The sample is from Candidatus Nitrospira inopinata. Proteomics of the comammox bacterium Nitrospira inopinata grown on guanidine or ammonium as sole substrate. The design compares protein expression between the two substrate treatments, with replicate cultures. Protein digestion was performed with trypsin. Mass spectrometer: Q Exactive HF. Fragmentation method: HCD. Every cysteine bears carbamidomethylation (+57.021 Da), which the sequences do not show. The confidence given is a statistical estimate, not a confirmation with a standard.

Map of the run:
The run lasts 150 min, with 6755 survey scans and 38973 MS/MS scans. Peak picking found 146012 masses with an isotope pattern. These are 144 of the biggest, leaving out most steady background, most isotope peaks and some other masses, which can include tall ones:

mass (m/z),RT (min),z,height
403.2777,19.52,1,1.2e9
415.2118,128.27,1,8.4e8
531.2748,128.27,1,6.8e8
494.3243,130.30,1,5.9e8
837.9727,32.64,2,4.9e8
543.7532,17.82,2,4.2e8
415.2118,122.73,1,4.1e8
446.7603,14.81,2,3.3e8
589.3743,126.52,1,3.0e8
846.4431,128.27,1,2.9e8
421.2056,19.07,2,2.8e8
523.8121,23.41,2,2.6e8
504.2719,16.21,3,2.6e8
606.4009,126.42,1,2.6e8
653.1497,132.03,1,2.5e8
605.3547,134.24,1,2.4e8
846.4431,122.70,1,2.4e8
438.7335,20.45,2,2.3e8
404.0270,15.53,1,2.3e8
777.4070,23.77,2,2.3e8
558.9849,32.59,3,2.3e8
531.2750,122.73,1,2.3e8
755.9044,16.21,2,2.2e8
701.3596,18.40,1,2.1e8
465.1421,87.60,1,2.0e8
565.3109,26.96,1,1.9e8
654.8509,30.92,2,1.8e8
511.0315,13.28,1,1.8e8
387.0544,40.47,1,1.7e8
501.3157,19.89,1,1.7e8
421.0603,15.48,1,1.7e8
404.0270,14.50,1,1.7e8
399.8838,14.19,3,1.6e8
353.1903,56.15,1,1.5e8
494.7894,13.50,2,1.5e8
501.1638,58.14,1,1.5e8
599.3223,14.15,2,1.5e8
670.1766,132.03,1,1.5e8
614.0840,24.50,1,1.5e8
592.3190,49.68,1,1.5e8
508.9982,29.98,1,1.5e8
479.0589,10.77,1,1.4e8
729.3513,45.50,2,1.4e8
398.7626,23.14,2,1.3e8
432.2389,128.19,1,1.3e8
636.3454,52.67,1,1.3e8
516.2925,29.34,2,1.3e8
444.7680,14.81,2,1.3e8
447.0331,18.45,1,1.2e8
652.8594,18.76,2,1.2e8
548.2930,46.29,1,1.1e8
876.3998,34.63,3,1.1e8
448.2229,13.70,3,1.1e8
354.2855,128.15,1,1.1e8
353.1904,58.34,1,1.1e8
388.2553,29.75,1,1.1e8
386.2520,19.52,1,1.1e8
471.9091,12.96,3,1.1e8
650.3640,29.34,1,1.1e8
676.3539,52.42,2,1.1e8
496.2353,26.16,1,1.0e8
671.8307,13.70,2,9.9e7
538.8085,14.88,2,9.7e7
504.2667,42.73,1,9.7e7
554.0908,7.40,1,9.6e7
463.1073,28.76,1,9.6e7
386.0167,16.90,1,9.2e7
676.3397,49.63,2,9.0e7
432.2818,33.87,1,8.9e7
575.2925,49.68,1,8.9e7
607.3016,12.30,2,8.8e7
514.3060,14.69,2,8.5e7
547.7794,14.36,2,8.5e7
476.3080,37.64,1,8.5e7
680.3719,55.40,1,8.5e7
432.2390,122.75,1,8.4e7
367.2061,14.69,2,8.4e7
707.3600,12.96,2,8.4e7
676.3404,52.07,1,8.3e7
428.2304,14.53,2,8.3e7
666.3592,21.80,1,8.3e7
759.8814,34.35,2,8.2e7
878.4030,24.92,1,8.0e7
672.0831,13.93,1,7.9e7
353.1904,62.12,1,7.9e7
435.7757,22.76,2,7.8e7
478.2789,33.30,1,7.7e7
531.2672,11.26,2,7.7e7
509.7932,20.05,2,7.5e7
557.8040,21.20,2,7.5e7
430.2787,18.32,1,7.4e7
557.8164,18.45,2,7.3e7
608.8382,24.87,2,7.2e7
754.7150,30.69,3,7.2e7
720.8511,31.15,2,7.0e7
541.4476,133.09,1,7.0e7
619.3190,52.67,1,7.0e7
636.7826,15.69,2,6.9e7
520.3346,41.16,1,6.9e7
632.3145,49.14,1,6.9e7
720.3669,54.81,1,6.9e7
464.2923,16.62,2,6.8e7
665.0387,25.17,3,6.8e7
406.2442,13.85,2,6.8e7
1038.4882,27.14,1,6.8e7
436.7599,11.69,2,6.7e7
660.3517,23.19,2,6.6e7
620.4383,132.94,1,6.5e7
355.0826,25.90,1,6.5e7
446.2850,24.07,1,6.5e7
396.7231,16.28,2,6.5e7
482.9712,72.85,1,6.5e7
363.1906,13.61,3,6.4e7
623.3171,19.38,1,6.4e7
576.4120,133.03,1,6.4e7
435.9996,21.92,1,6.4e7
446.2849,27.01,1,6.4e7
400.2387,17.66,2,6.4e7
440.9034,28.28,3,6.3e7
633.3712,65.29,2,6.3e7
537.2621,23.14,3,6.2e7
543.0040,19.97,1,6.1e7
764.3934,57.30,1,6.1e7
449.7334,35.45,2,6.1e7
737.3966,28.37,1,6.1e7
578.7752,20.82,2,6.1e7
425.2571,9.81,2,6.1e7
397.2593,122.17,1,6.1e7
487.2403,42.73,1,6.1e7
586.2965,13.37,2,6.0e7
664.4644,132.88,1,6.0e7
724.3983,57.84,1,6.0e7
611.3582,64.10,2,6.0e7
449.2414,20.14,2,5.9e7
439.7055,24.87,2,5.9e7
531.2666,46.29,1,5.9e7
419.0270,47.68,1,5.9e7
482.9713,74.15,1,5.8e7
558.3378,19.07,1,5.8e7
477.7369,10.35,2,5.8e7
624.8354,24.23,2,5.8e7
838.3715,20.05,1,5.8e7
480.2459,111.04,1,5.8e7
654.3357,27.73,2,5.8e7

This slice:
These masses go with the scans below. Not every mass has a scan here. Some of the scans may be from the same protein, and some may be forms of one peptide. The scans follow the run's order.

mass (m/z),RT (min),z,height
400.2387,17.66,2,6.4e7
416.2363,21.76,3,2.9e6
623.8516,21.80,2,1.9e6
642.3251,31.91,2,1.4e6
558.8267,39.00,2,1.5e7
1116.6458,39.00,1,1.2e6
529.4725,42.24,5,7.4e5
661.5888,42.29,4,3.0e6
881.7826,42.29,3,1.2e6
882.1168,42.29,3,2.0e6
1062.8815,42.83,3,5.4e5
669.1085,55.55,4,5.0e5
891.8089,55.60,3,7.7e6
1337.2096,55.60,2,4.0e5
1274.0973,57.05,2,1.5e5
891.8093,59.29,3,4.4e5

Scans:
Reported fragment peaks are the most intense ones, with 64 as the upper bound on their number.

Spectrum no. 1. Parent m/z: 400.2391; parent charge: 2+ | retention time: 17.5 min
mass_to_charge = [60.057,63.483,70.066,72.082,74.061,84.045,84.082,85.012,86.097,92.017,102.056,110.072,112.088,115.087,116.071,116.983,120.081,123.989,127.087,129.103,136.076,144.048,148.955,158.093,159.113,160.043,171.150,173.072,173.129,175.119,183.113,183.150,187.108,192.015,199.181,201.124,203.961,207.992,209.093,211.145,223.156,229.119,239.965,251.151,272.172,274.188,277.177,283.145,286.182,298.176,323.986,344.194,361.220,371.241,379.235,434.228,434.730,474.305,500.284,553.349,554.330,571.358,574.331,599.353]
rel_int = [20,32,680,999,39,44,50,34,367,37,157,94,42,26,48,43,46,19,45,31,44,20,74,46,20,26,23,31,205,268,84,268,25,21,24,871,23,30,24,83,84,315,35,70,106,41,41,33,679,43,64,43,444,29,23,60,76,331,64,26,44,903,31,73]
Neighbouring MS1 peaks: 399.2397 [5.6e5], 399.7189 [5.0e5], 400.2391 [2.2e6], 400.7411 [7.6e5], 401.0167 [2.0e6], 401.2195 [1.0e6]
Candidate: VEPLSVR (0.80)
Peak assignments:
ion	m/z
immonium P	70.066
immonium V	72.082
immonium E-H2O	84.045
immonium L/I	86.097
immonium E	102.056
immonium R-NH3	112.088
y1-NH3	158.093
internal SV-CO	159.113
y1	175.119
internal PL-CO	183.150
internal SV	187.108
a2	201.124
internal PL	211.145
b2	229.119
y2	274.188
y5-H2O²⁺	277.177
y5²⁺	286.182
a3	298.176
y3-NH3	344.194
y3	361.220
y4	474.305
y5-H2O	553.349
y5-NH3	554.330
y5	571.358

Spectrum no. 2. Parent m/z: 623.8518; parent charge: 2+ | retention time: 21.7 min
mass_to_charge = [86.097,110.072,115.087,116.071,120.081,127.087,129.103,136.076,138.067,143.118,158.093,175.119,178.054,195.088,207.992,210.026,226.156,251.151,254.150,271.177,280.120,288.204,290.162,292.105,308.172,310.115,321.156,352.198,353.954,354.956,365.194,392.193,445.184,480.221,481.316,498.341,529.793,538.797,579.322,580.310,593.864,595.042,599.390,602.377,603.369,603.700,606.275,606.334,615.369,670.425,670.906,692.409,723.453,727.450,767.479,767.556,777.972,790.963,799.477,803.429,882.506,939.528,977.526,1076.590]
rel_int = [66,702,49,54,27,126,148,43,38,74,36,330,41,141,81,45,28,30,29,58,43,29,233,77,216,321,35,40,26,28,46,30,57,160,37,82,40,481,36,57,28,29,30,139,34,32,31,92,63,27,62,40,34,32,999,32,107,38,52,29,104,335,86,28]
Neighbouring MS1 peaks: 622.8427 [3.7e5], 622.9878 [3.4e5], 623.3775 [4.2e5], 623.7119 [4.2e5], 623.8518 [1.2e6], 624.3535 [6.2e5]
Candidate: GIHGDPATPLLR (0.99)
Peak assignments:
ion	m/z
immonium L/I	86.097
immonium H	110.072
a2	143.118
y1-NH3	158.093
y1	175.119
internal HG	195.088
internal IH	251.151
y2-NH3	271.177
y2	288.204
b3-H2O	290.162
b3	308.172
internal HGD	310.115
b4	365.194
b5	480.221
y4-NH3	481.316
y4	498.341
y10-H2O²⁺	529.793
y10²⁺	538.797
y5	599.390
y6	670.425
y7	767.479
y8	882.506
y9	939.528
y10	1076.590

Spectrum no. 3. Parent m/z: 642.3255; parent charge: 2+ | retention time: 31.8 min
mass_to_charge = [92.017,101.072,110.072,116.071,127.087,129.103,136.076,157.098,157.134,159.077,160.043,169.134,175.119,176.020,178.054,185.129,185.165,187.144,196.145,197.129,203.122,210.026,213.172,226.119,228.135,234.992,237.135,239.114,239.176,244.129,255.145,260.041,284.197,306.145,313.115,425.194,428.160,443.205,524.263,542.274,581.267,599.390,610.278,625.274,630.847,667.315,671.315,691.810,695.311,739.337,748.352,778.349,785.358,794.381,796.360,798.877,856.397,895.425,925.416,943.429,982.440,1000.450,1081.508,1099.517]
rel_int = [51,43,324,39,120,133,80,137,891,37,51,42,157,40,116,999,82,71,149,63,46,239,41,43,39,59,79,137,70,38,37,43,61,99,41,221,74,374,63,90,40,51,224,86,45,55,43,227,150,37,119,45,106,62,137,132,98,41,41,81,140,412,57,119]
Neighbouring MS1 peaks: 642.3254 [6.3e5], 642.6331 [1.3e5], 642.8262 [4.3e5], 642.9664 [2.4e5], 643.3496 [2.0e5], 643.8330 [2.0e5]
Candidate: ALVGSANEVHTW (0.99)
Peak assignments:
ion	m/z
immonium H	110.072
internal VG-CO	129.103
internal VG	157.098
a2	157.134
internal SA	159.077
b2	185.129
internal VGS-H2O	226.119
internal VH	237.135
internal HT	239.114
internal VGS	244.129
b3	284.197
y2	306.145
y3-H2O	425.194
y3	443.205
y4-H2O	524.263
y4	542.274
y5	671.315
y6	785.358
y7	856.397
y8-H2O	925.416
y8	943.429
y9-H2O	982.440
y9	1000.450
y10-H2O	1081.508
y10	1099.517

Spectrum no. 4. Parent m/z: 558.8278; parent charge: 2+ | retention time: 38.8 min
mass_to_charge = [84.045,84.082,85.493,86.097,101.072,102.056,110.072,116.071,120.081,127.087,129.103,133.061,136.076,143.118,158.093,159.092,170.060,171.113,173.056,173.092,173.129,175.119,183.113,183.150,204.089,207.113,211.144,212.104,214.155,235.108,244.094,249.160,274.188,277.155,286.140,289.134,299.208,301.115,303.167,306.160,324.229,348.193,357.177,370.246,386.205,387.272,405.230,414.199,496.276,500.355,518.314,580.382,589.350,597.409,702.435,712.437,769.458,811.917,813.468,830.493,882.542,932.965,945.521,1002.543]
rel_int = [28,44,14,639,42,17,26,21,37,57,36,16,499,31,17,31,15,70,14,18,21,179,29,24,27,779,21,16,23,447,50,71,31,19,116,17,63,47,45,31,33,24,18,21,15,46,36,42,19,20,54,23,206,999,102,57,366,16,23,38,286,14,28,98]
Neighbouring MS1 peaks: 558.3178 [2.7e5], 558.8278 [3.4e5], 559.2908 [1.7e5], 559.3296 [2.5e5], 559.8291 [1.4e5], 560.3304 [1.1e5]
Candidate: AYLGDPILVR (0.99)
Peak assignments:
ion	m/z
immonium L/I	86.097
immonium Y	136.076
internal LG-CO	143.118
y1-NH3	158.093
internal LG	171.113
internal GD	173.056
y1	175.119
internal PI-CO	183.150
a2	207.113
internal PI	211.144
b2	235.108
internal YL-CO	249.160
y2	274.188
internal YL	277.155
internal LGD	286.140
y5²⁺	299.208
internal PIL	324.229
b3	348.193
y3-NH3	370.246
y3	387.272
y4	500.355
y5-NH3	580.382
y5	597.409
y6	712.437
y7	769.458
y8	882.542

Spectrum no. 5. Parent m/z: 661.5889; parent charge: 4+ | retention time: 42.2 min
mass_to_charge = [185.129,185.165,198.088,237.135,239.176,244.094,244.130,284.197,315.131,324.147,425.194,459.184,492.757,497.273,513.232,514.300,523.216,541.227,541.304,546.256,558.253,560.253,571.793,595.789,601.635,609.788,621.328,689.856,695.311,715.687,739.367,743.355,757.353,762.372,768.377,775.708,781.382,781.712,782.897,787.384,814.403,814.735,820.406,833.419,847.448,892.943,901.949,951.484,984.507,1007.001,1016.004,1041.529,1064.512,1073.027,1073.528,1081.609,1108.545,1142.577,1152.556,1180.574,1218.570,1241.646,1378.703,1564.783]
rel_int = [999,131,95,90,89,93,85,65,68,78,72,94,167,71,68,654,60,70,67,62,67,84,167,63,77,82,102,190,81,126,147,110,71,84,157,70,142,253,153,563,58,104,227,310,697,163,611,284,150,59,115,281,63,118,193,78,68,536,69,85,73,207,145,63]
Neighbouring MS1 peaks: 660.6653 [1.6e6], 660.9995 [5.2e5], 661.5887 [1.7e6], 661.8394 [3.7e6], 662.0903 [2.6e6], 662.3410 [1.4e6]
Candidate: ALVGSANEVHTWHVTGHWFPLER (0.99)
Peak assignments:
ion	m/z
b2	185.129
internal VH	237.135
internal NE	244.094
internal VGS	244.130
b3	284.197
internal ANE	315.131
internal WH	324.147
internal HTW	425.194
y7²⁺	492.757
y4-NH3	497.273
y4	514.300
y9²⁺	571.793
y14³⁺	601.635
y10²⁺	621.328
y11²⁺	689.856
y17³⁺	715.687
y18³⁺	739.367
y19³⁺	768.377
y12²⁺	782.897
y20³⁺	787.384
y21³⁺	820.406
y13²⁺	833.419
y6	847.448
y14-H2O²⁺	892.943
y14²⁺	901.949
y15²⁺	951.484
y7	984.507
y16-H2O²⁺	1007.001
y16²⁺	1016.004
y8	1041.529
y17-NH3²⁺	1064.512
y17²⁺	1073.027
y17²⁺ M+1	1073.528
y18²⁺	1108.545
y9	1142.577
y20²⁺	1180.574
y10	1241.646
y11	1378.703
y12	1564.783

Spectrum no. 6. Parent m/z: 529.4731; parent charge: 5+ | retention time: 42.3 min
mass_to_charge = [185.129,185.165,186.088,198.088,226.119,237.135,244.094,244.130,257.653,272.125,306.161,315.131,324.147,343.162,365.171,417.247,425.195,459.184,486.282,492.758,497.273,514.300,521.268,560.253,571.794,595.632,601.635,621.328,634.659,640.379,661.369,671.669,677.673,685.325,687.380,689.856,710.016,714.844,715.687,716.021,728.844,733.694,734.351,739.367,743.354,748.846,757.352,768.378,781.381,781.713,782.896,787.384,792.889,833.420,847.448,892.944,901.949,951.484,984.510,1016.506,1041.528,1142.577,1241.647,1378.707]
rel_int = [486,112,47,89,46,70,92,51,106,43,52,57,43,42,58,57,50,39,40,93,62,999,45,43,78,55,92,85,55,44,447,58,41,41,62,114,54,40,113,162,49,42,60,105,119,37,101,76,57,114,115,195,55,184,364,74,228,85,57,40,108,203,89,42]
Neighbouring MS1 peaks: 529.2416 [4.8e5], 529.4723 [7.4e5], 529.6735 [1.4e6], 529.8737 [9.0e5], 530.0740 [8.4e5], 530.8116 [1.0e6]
The same neutral mass as scan 5, in a different charge state and at about the same time. Recurring here: scan 5's y13²⁺, y14²⁺, y14³⁺, y15²⁺, y17³⁺, y18³⁺, y19³⁺ and y20³⁺.
Candidate: ALVGSANEVHTWHVTGHWFPLER (0.99)
Peak assignments:
ion	m/z
b2	185.129
internal AN	186.088
internal VGS-H2O	226.119
internal VH	237.135
internal NE	244.094
internal VGS	244.130
y4²⁺	257.653
internal ANE	315.131
internal WH	324.147
internal NEV	343.162
y3	417.247
internal HTW	425.195
y7²⁺	492.758
y4-NH3	497.273
y4	514.300
y8²⁺	521.268
y9²⁺	571.794
y14³⁺	601.635
y10²⁺	621.328
y15³⁺	634.659
y5	661.369
y16³⁺	677.673
y11²⁺	689.856
y17³⁺	715.687
y17³⁺ M+1	716.021
y18³⁺	739.367
y19³⁺	768.378
y12²⁺	782.896
y20³⁺	787.384
y13²⁺	833.420
y6	847.448
y14-H2O²⁺	892.944
y14²⁺	901.949
y15²⁺	951.484
y7	984.510
y8	1041.528
y9	1142.577
y10	1241.647
y11	1378.707

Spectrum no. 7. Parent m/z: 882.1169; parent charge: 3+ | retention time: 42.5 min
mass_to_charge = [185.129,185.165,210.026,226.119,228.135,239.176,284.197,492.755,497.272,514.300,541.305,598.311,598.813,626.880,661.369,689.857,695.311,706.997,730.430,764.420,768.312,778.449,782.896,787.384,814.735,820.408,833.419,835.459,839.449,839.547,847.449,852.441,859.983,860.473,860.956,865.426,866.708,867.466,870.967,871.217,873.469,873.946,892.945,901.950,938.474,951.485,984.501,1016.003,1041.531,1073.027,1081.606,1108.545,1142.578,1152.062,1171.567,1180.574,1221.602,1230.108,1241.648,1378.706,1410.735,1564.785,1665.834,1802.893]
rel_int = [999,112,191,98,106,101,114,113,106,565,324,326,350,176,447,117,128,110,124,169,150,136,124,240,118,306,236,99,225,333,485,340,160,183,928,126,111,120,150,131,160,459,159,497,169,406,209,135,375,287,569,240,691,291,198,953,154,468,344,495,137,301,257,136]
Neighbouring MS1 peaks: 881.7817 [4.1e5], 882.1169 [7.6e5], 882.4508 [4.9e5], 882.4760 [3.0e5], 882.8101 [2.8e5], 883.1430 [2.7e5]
Candidate: ALVGSANEVHTWHVTGHWFPLER isolated at M+1 (0.99)
Peak assignments:
ion	m/z
b2	185.129
b3	284.197
y7²⁺	492.755
y4-NH3	497.272
y4	514.300
y5	661.369
y11²⁺	689.857
y12²⁺	782.896
y20³⁺	787.384
y21³⁺	820.408
y13²⁺	833.419
y6	847.449
y14-H2O²⁺	892.945
y14²⁺	901.950
y15²⁺	951.485
y7	984.501
y16²⁺	1016.003
y8	1041.531
y17²⁺	1073.027
y18²⁺	1108.545
y9	1142.578
y19²⁺	1152.062
y20-H2O²⁺	1171.567
y20²⁺	1180.574
y21-NH3²⁺	1221.602
y21²⁺	1230.108
y10	1241.648
y11	1378.706
y12	1564.785
y13	1665.834
y14	1802.893

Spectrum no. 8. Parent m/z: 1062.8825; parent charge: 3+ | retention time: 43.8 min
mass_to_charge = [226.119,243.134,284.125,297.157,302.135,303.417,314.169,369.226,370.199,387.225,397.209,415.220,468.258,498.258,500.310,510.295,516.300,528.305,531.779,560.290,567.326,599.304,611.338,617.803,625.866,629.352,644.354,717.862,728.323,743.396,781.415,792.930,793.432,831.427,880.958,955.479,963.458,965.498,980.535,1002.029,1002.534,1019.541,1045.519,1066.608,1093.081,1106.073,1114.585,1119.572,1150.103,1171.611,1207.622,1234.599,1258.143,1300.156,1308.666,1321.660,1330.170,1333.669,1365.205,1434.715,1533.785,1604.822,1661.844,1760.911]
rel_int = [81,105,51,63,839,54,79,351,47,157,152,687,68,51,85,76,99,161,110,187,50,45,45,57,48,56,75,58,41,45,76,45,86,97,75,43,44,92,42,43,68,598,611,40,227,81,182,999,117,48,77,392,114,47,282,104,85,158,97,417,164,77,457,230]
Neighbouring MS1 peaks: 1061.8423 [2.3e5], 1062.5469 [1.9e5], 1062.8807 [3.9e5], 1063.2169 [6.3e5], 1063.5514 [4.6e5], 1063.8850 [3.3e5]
Candidate: TAELITTDNPQAK[Carbamyl]VGAVTVDGPPSHQFPPR (0.90)
Peak assignments:
ion	m/z
internal PQ	226.119
internal EL	243.134
b3-H2O	284.125
internal PQA	297.157
b3	302.135
y5-NH3²⁺	314.169
y3	369.226
a4	387.225
b4-H2O	397.209
b4	415.220
internal PQAK[Carbamyl]	468.258
a5	500.310
b5-H2O	510.295
b5	528.305
y9²⁺	531.779
y10²⁺	560.290
internal PQAK[Carbamyl]V	567.326
b6-H2O	611.338
y11²⁺	617.803
b6	629.352
y5	644.354
y13²⁺	717.862
y6	781.415
y16²⁺	831.427
y17²⁺	880.958
y8	965.498
y19²⁺	1002.029
y19²⁺ M+1	1002.534
y9-NH3	1045.519
y21-NH3²⁺	1106.073
y21²⁺	1114.585
y10	1119.572
y22²⁺	1171.611
y11	1234.599
y25-NH3²⁺	1321.660
y25²⁺	1330.170
y12	1333.669
y13	1434.715
y14	1533.785
y15	1604.822
y16	1661.844
y17	1760.911

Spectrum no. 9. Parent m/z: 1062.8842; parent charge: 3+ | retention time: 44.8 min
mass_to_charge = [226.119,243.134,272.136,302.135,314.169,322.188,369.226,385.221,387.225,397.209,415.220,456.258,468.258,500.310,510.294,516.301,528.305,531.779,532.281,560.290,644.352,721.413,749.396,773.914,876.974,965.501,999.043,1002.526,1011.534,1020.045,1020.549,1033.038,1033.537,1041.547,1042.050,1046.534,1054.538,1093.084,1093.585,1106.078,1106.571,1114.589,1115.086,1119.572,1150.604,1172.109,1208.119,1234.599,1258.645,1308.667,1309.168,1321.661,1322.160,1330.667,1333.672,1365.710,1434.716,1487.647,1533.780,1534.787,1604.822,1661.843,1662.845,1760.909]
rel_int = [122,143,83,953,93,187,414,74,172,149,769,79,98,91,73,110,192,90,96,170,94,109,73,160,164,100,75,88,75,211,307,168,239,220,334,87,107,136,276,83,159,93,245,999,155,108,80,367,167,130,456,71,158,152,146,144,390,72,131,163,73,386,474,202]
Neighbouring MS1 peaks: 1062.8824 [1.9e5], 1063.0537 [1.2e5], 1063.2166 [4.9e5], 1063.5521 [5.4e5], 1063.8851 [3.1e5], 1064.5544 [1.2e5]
The same precursor as scan 8. Recurring here: that scan's y11, y12, y13, y14, y15, y16, y17 and y21²⁺.
Candidate: TAELITTDNPQAK[Carbamyl]VGAVTVDGPPSHQFPPR (0.75)
Peak assignments:
ion	m/z
internal PQ	226.119
internal EL	243.134
b3	302.135
y5-NH3²⁺	314.169
y3	369.226
a4	387.225
b4-H2O	397.209
b4	415.220
internal PQAK[Carbamyl]	468.258
a5	500.310
b5-H2O	510.294
b5	528.305
y9²⁺	531.779
y9²⁺ M+1	532.281
y10²⁺	560.290
y5	644.352
y8	965.501
b21-NH3²⁺	1054.538
y21-NH3²⁺	1106.078
y21-NH3²⁺ M+1	1106.571
y21²⁺	1114.589
y21²⁺ M+1	1115.086
y10	1119.572
y11	1234.599
y25-NH3²⁺	1321.661
y25-NH3²⁺ M+1	1322.160
y12	1333.672
y13	1434.716
y14	1533.780
y29-NH3²⁺	1534.787
y15	1604.822
y16	1661.843
y16 M+1	1662.845
y17	1760.909

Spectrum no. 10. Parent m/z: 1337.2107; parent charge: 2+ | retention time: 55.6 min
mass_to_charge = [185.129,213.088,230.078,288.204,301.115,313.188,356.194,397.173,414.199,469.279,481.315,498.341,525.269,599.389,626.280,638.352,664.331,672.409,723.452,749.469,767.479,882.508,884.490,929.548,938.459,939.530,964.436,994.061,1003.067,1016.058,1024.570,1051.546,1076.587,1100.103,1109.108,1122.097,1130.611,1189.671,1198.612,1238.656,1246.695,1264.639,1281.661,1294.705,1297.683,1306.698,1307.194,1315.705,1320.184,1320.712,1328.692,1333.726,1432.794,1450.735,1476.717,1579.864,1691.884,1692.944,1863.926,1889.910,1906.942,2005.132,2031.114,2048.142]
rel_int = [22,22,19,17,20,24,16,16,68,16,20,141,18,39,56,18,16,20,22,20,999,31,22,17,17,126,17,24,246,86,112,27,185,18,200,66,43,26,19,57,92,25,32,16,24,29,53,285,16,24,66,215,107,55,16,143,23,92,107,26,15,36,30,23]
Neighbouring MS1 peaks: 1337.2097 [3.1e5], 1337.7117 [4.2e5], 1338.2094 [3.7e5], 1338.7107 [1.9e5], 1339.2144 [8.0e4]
Relative to scan 2, the neutral mass is about 1426.72 Da heavier. Shared peaks include that scan's y2, y4, y5, y7, y8, y9 and y10. Shifted by that mass: that scan's b5 to 1906.942 (b18 here).
Candidate: LANDPDPSK[Carbamyl]LFVSGIHGDPATPLLR (0.90)
Peak assignments:
ion	m/z
b2	185.129
internal DP	213.088
internal ND	230.078
y2	288.204
internal AND	301.115
internal PSK[Carbamyl]	356.194
b4-NH3	397.173
b4	414.199
internal PSK[Carbamyl]L	469.279
y4-NH3	481.315
y4	498.341
y5	599.389
b6	626.280
y7-H2O	749.469
y7	767.479
y8	882.508
y9	939.530
b9-NH3	964.436
y19-NH3²⁺	1016.058
y19²⁺	1024.570
y10	1076.587
y21-NH3²⁺	1122.097
y21²⁺	1130.611
y11	1189.671
y12	1246.695
y13-H2O	1315.705
prec-NH3²⁺	1328.692
y13	1333.726
y14	1432.794
y15	1579.864
y16	1692.944
b18-NH3	1889.910
b18	1906.942
y19-NH3	2031.114
y19	2048.142

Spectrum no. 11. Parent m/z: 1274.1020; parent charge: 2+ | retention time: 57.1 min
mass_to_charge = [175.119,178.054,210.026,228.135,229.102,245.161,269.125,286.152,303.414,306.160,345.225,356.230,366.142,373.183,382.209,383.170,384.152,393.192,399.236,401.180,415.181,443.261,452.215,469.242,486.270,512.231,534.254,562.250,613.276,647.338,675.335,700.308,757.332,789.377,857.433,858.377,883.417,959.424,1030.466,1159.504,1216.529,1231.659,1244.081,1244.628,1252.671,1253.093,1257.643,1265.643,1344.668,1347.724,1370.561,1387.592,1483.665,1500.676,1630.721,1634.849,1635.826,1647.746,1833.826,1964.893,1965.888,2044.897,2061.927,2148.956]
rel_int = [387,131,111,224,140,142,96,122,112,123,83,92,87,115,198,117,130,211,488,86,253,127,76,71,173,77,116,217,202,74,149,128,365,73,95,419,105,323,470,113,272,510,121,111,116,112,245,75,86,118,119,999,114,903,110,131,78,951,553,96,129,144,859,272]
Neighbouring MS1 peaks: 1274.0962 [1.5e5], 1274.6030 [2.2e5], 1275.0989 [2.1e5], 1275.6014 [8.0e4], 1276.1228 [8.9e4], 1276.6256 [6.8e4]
Candidate: INK[Carbamyl]SPMWFLNGGEATTGSGYSMR (0.85)
Peak assignments:
ion	m/z
y1	175.119
b2	228.135
internal PM	229.102
internal NK[Carbamyl]	286.152
y2	306.160
internal NK[Carbamyl]S	373.183
b3-NH3	382.209
y3	393.192
b3	399.236
internal PMW	415.181
b4-NH3	469.242
b4	486.270
internal PMWF	562.250
y5	613.276
internal PMWFL	675.335
y6	700.308
y7	757.332
internal PMWFLN	789.377
y8	858.377
b7-NH3	883.417
y9	959.424
y10	1030.466
y11	1159.504
y12	1216.529
y14-NH3	1370.561
y14	1387.592
y15-NH3	1483.665
y15	1500.676
y16-NH3	1630.721
y16	1647.746
y17	1833.826
y19-NH3	2044.897
y19	2061.927
y20	2148.956

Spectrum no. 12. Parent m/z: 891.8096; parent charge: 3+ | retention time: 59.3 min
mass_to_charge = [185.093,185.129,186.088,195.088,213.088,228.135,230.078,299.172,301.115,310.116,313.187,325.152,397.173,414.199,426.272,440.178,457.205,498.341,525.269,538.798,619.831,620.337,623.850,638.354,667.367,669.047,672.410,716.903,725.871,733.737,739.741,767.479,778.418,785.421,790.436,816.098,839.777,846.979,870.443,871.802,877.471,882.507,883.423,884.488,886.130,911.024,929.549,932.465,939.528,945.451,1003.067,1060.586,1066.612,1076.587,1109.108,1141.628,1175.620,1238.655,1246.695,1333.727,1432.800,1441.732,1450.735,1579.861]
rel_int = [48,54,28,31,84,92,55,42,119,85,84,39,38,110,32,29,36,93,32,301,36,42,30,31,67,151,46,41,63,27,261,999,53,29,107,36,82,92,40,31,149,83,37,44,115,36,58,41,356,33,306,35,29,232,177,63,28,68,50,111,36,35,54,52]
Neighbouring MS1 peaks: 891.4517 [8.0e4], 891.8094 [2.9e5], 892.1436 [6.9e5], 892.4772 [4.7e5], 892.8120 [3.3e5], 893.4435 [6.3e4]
The same neutral mass as scan 10, in a different charge state, but 4 min later. A modification may sit on another residue here, which would move the fragments between the two sites. The peaks in common include that scan's y7, y8, y9, y10, y12, y13, y14 and y15.
Candidate: [Carbamyl]-LANDPDPSKLFVSGIHGDPATPLLR (0.55)
Peak assignments:
ion	m/z
internal PS	185.093
internal AN	186.088
internal HG	195.088
internal DP	213.088
b2	228.135
internal ND	230.078
internal AND	301.115
internal HGD	310.116
internal PSK	313.187
b3-NH3	325.152
internal PDPS	397.173
internal PSKL	426.272
b4-NH3	440.178
b4	457.205
y4	498.341
internal PDPSK	525.269
y10²⁺	538.798
y12²⁺	623.850
internal PDPSKL	638.354
y13²⁺	667.367
internal PSKLFV	672.410
y14²⁺	716.903
y7	767.479
y15²⁺	790.436
y23³⁺	816.098
y24³⁺	839.777
y16²⁺	846.979
y8	882.507
prec-NH3³⁺	886.130
y17²⁺	911.024
y9	939.528
b18-NH3²⁺	945.451
y19²⁺	1003.067
y20²⁺	1060.586
y10	1076.587
y21²⁺	1109.108
y12	1246.695
y13	1333.727
y14	1432.800
y15	1579.861

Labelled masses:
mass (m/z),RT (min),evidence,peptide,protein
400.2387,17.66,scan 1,VEPLSVR (uncertain),"Plastocyanin-like domain-containing protein (A0A0S4KVS0), if the peptide is right"
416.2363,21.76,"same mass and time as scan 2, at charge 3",GIHGDPATPLLR,Plastocyanin-like domain-containing protein (A0A0S4KVS0)
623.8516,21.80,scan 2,GIHGDPATPLLR,Plastocyanin-like domain-containing protein (A0A0S4KVS0)
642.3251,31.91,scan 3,ALVGSANEVHTW,Plastocyanin-like domain-containing protein (A0A0S4KVS0)
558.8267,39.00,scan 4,AYLGDPILVR,Plastocyanin-like domain-containing protein (A0A0S4KVS0)
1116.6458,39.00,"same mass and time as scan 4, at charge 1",AYLGDPILVR,Plastocyanin-like domain-containing protein (A0A0S4KVS0)
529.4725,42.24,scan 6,ALVGSANEVHTWHVTGHWFPLER,Plastocyanin-like domain-containing protein (A0A0S4KVS0)
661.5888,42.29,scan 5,ALVGSANEVHTWHVTGHWFPLER,Plastocyanin-like domain-containing protein (A0A0S4KVS0)
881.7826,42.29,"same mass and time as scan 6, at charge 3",ALVGSANEVHTWHVTGHWFPLER,Plastocyanin-like domain-containing protein (A0A0S4KVS0)
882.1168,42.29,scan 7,ALVGSANEVHTWHVTGHWFPLER isolated at M+1,Plastocyanin-like domain-containing protein (A0A0S4KVS0)
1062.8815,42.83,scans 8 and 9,TAELITTDNPQAK[Carbamyl]VGAVTVDGPPSHQFPPR,Plastocyanin-like domain-containing protein (A0A0S4KVS0)
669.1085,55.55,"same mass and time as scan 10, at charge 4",LANDPDPSK[Carbamyl]LFVSGIHGDPATPLLR,Plastocyanin-like domain-containing protein (A0A0S4KVS0)
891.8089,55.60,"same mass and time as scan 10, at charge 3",LANDPDPSK[Carbamyl]LFVSGIHGDPATPLLR,Plastocyanin-like domain-containing protein (A0A0S4KVS0)
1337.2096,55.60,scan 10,LANDPDPSK[Carbamyl]LFVSGIHGDPATPLLR,Plastocyanin-like domain-containing protein (A0A0S4KVS0)
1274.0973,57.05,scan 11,INK[Carbamyl]SPMWFLNGGEATTGSGYSMR,Plastocyanin-like domain-containing protein (A0A0S4KVS0)
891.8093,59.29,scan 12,[Carbamyl]-LANDPDPSKLFVSGIHGDPATPLLR (uncertain),"Plastocyanin-like domain-containing protein (A0A0S4KVS0), if the peptide is right"

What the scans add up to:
- Scans 2, 3, 4, 5, 6, 7, 8, 10 and 11: 7 peptides of Plastocyanin-like domain-containing protein (NITINOP_0723, A0A0S4KVS0, Candidatus Nitrospira). These scans cover residues 984-1036 and 1044-1101 of its 1577 residues. Scans 1, 9 and 12 may belong here too.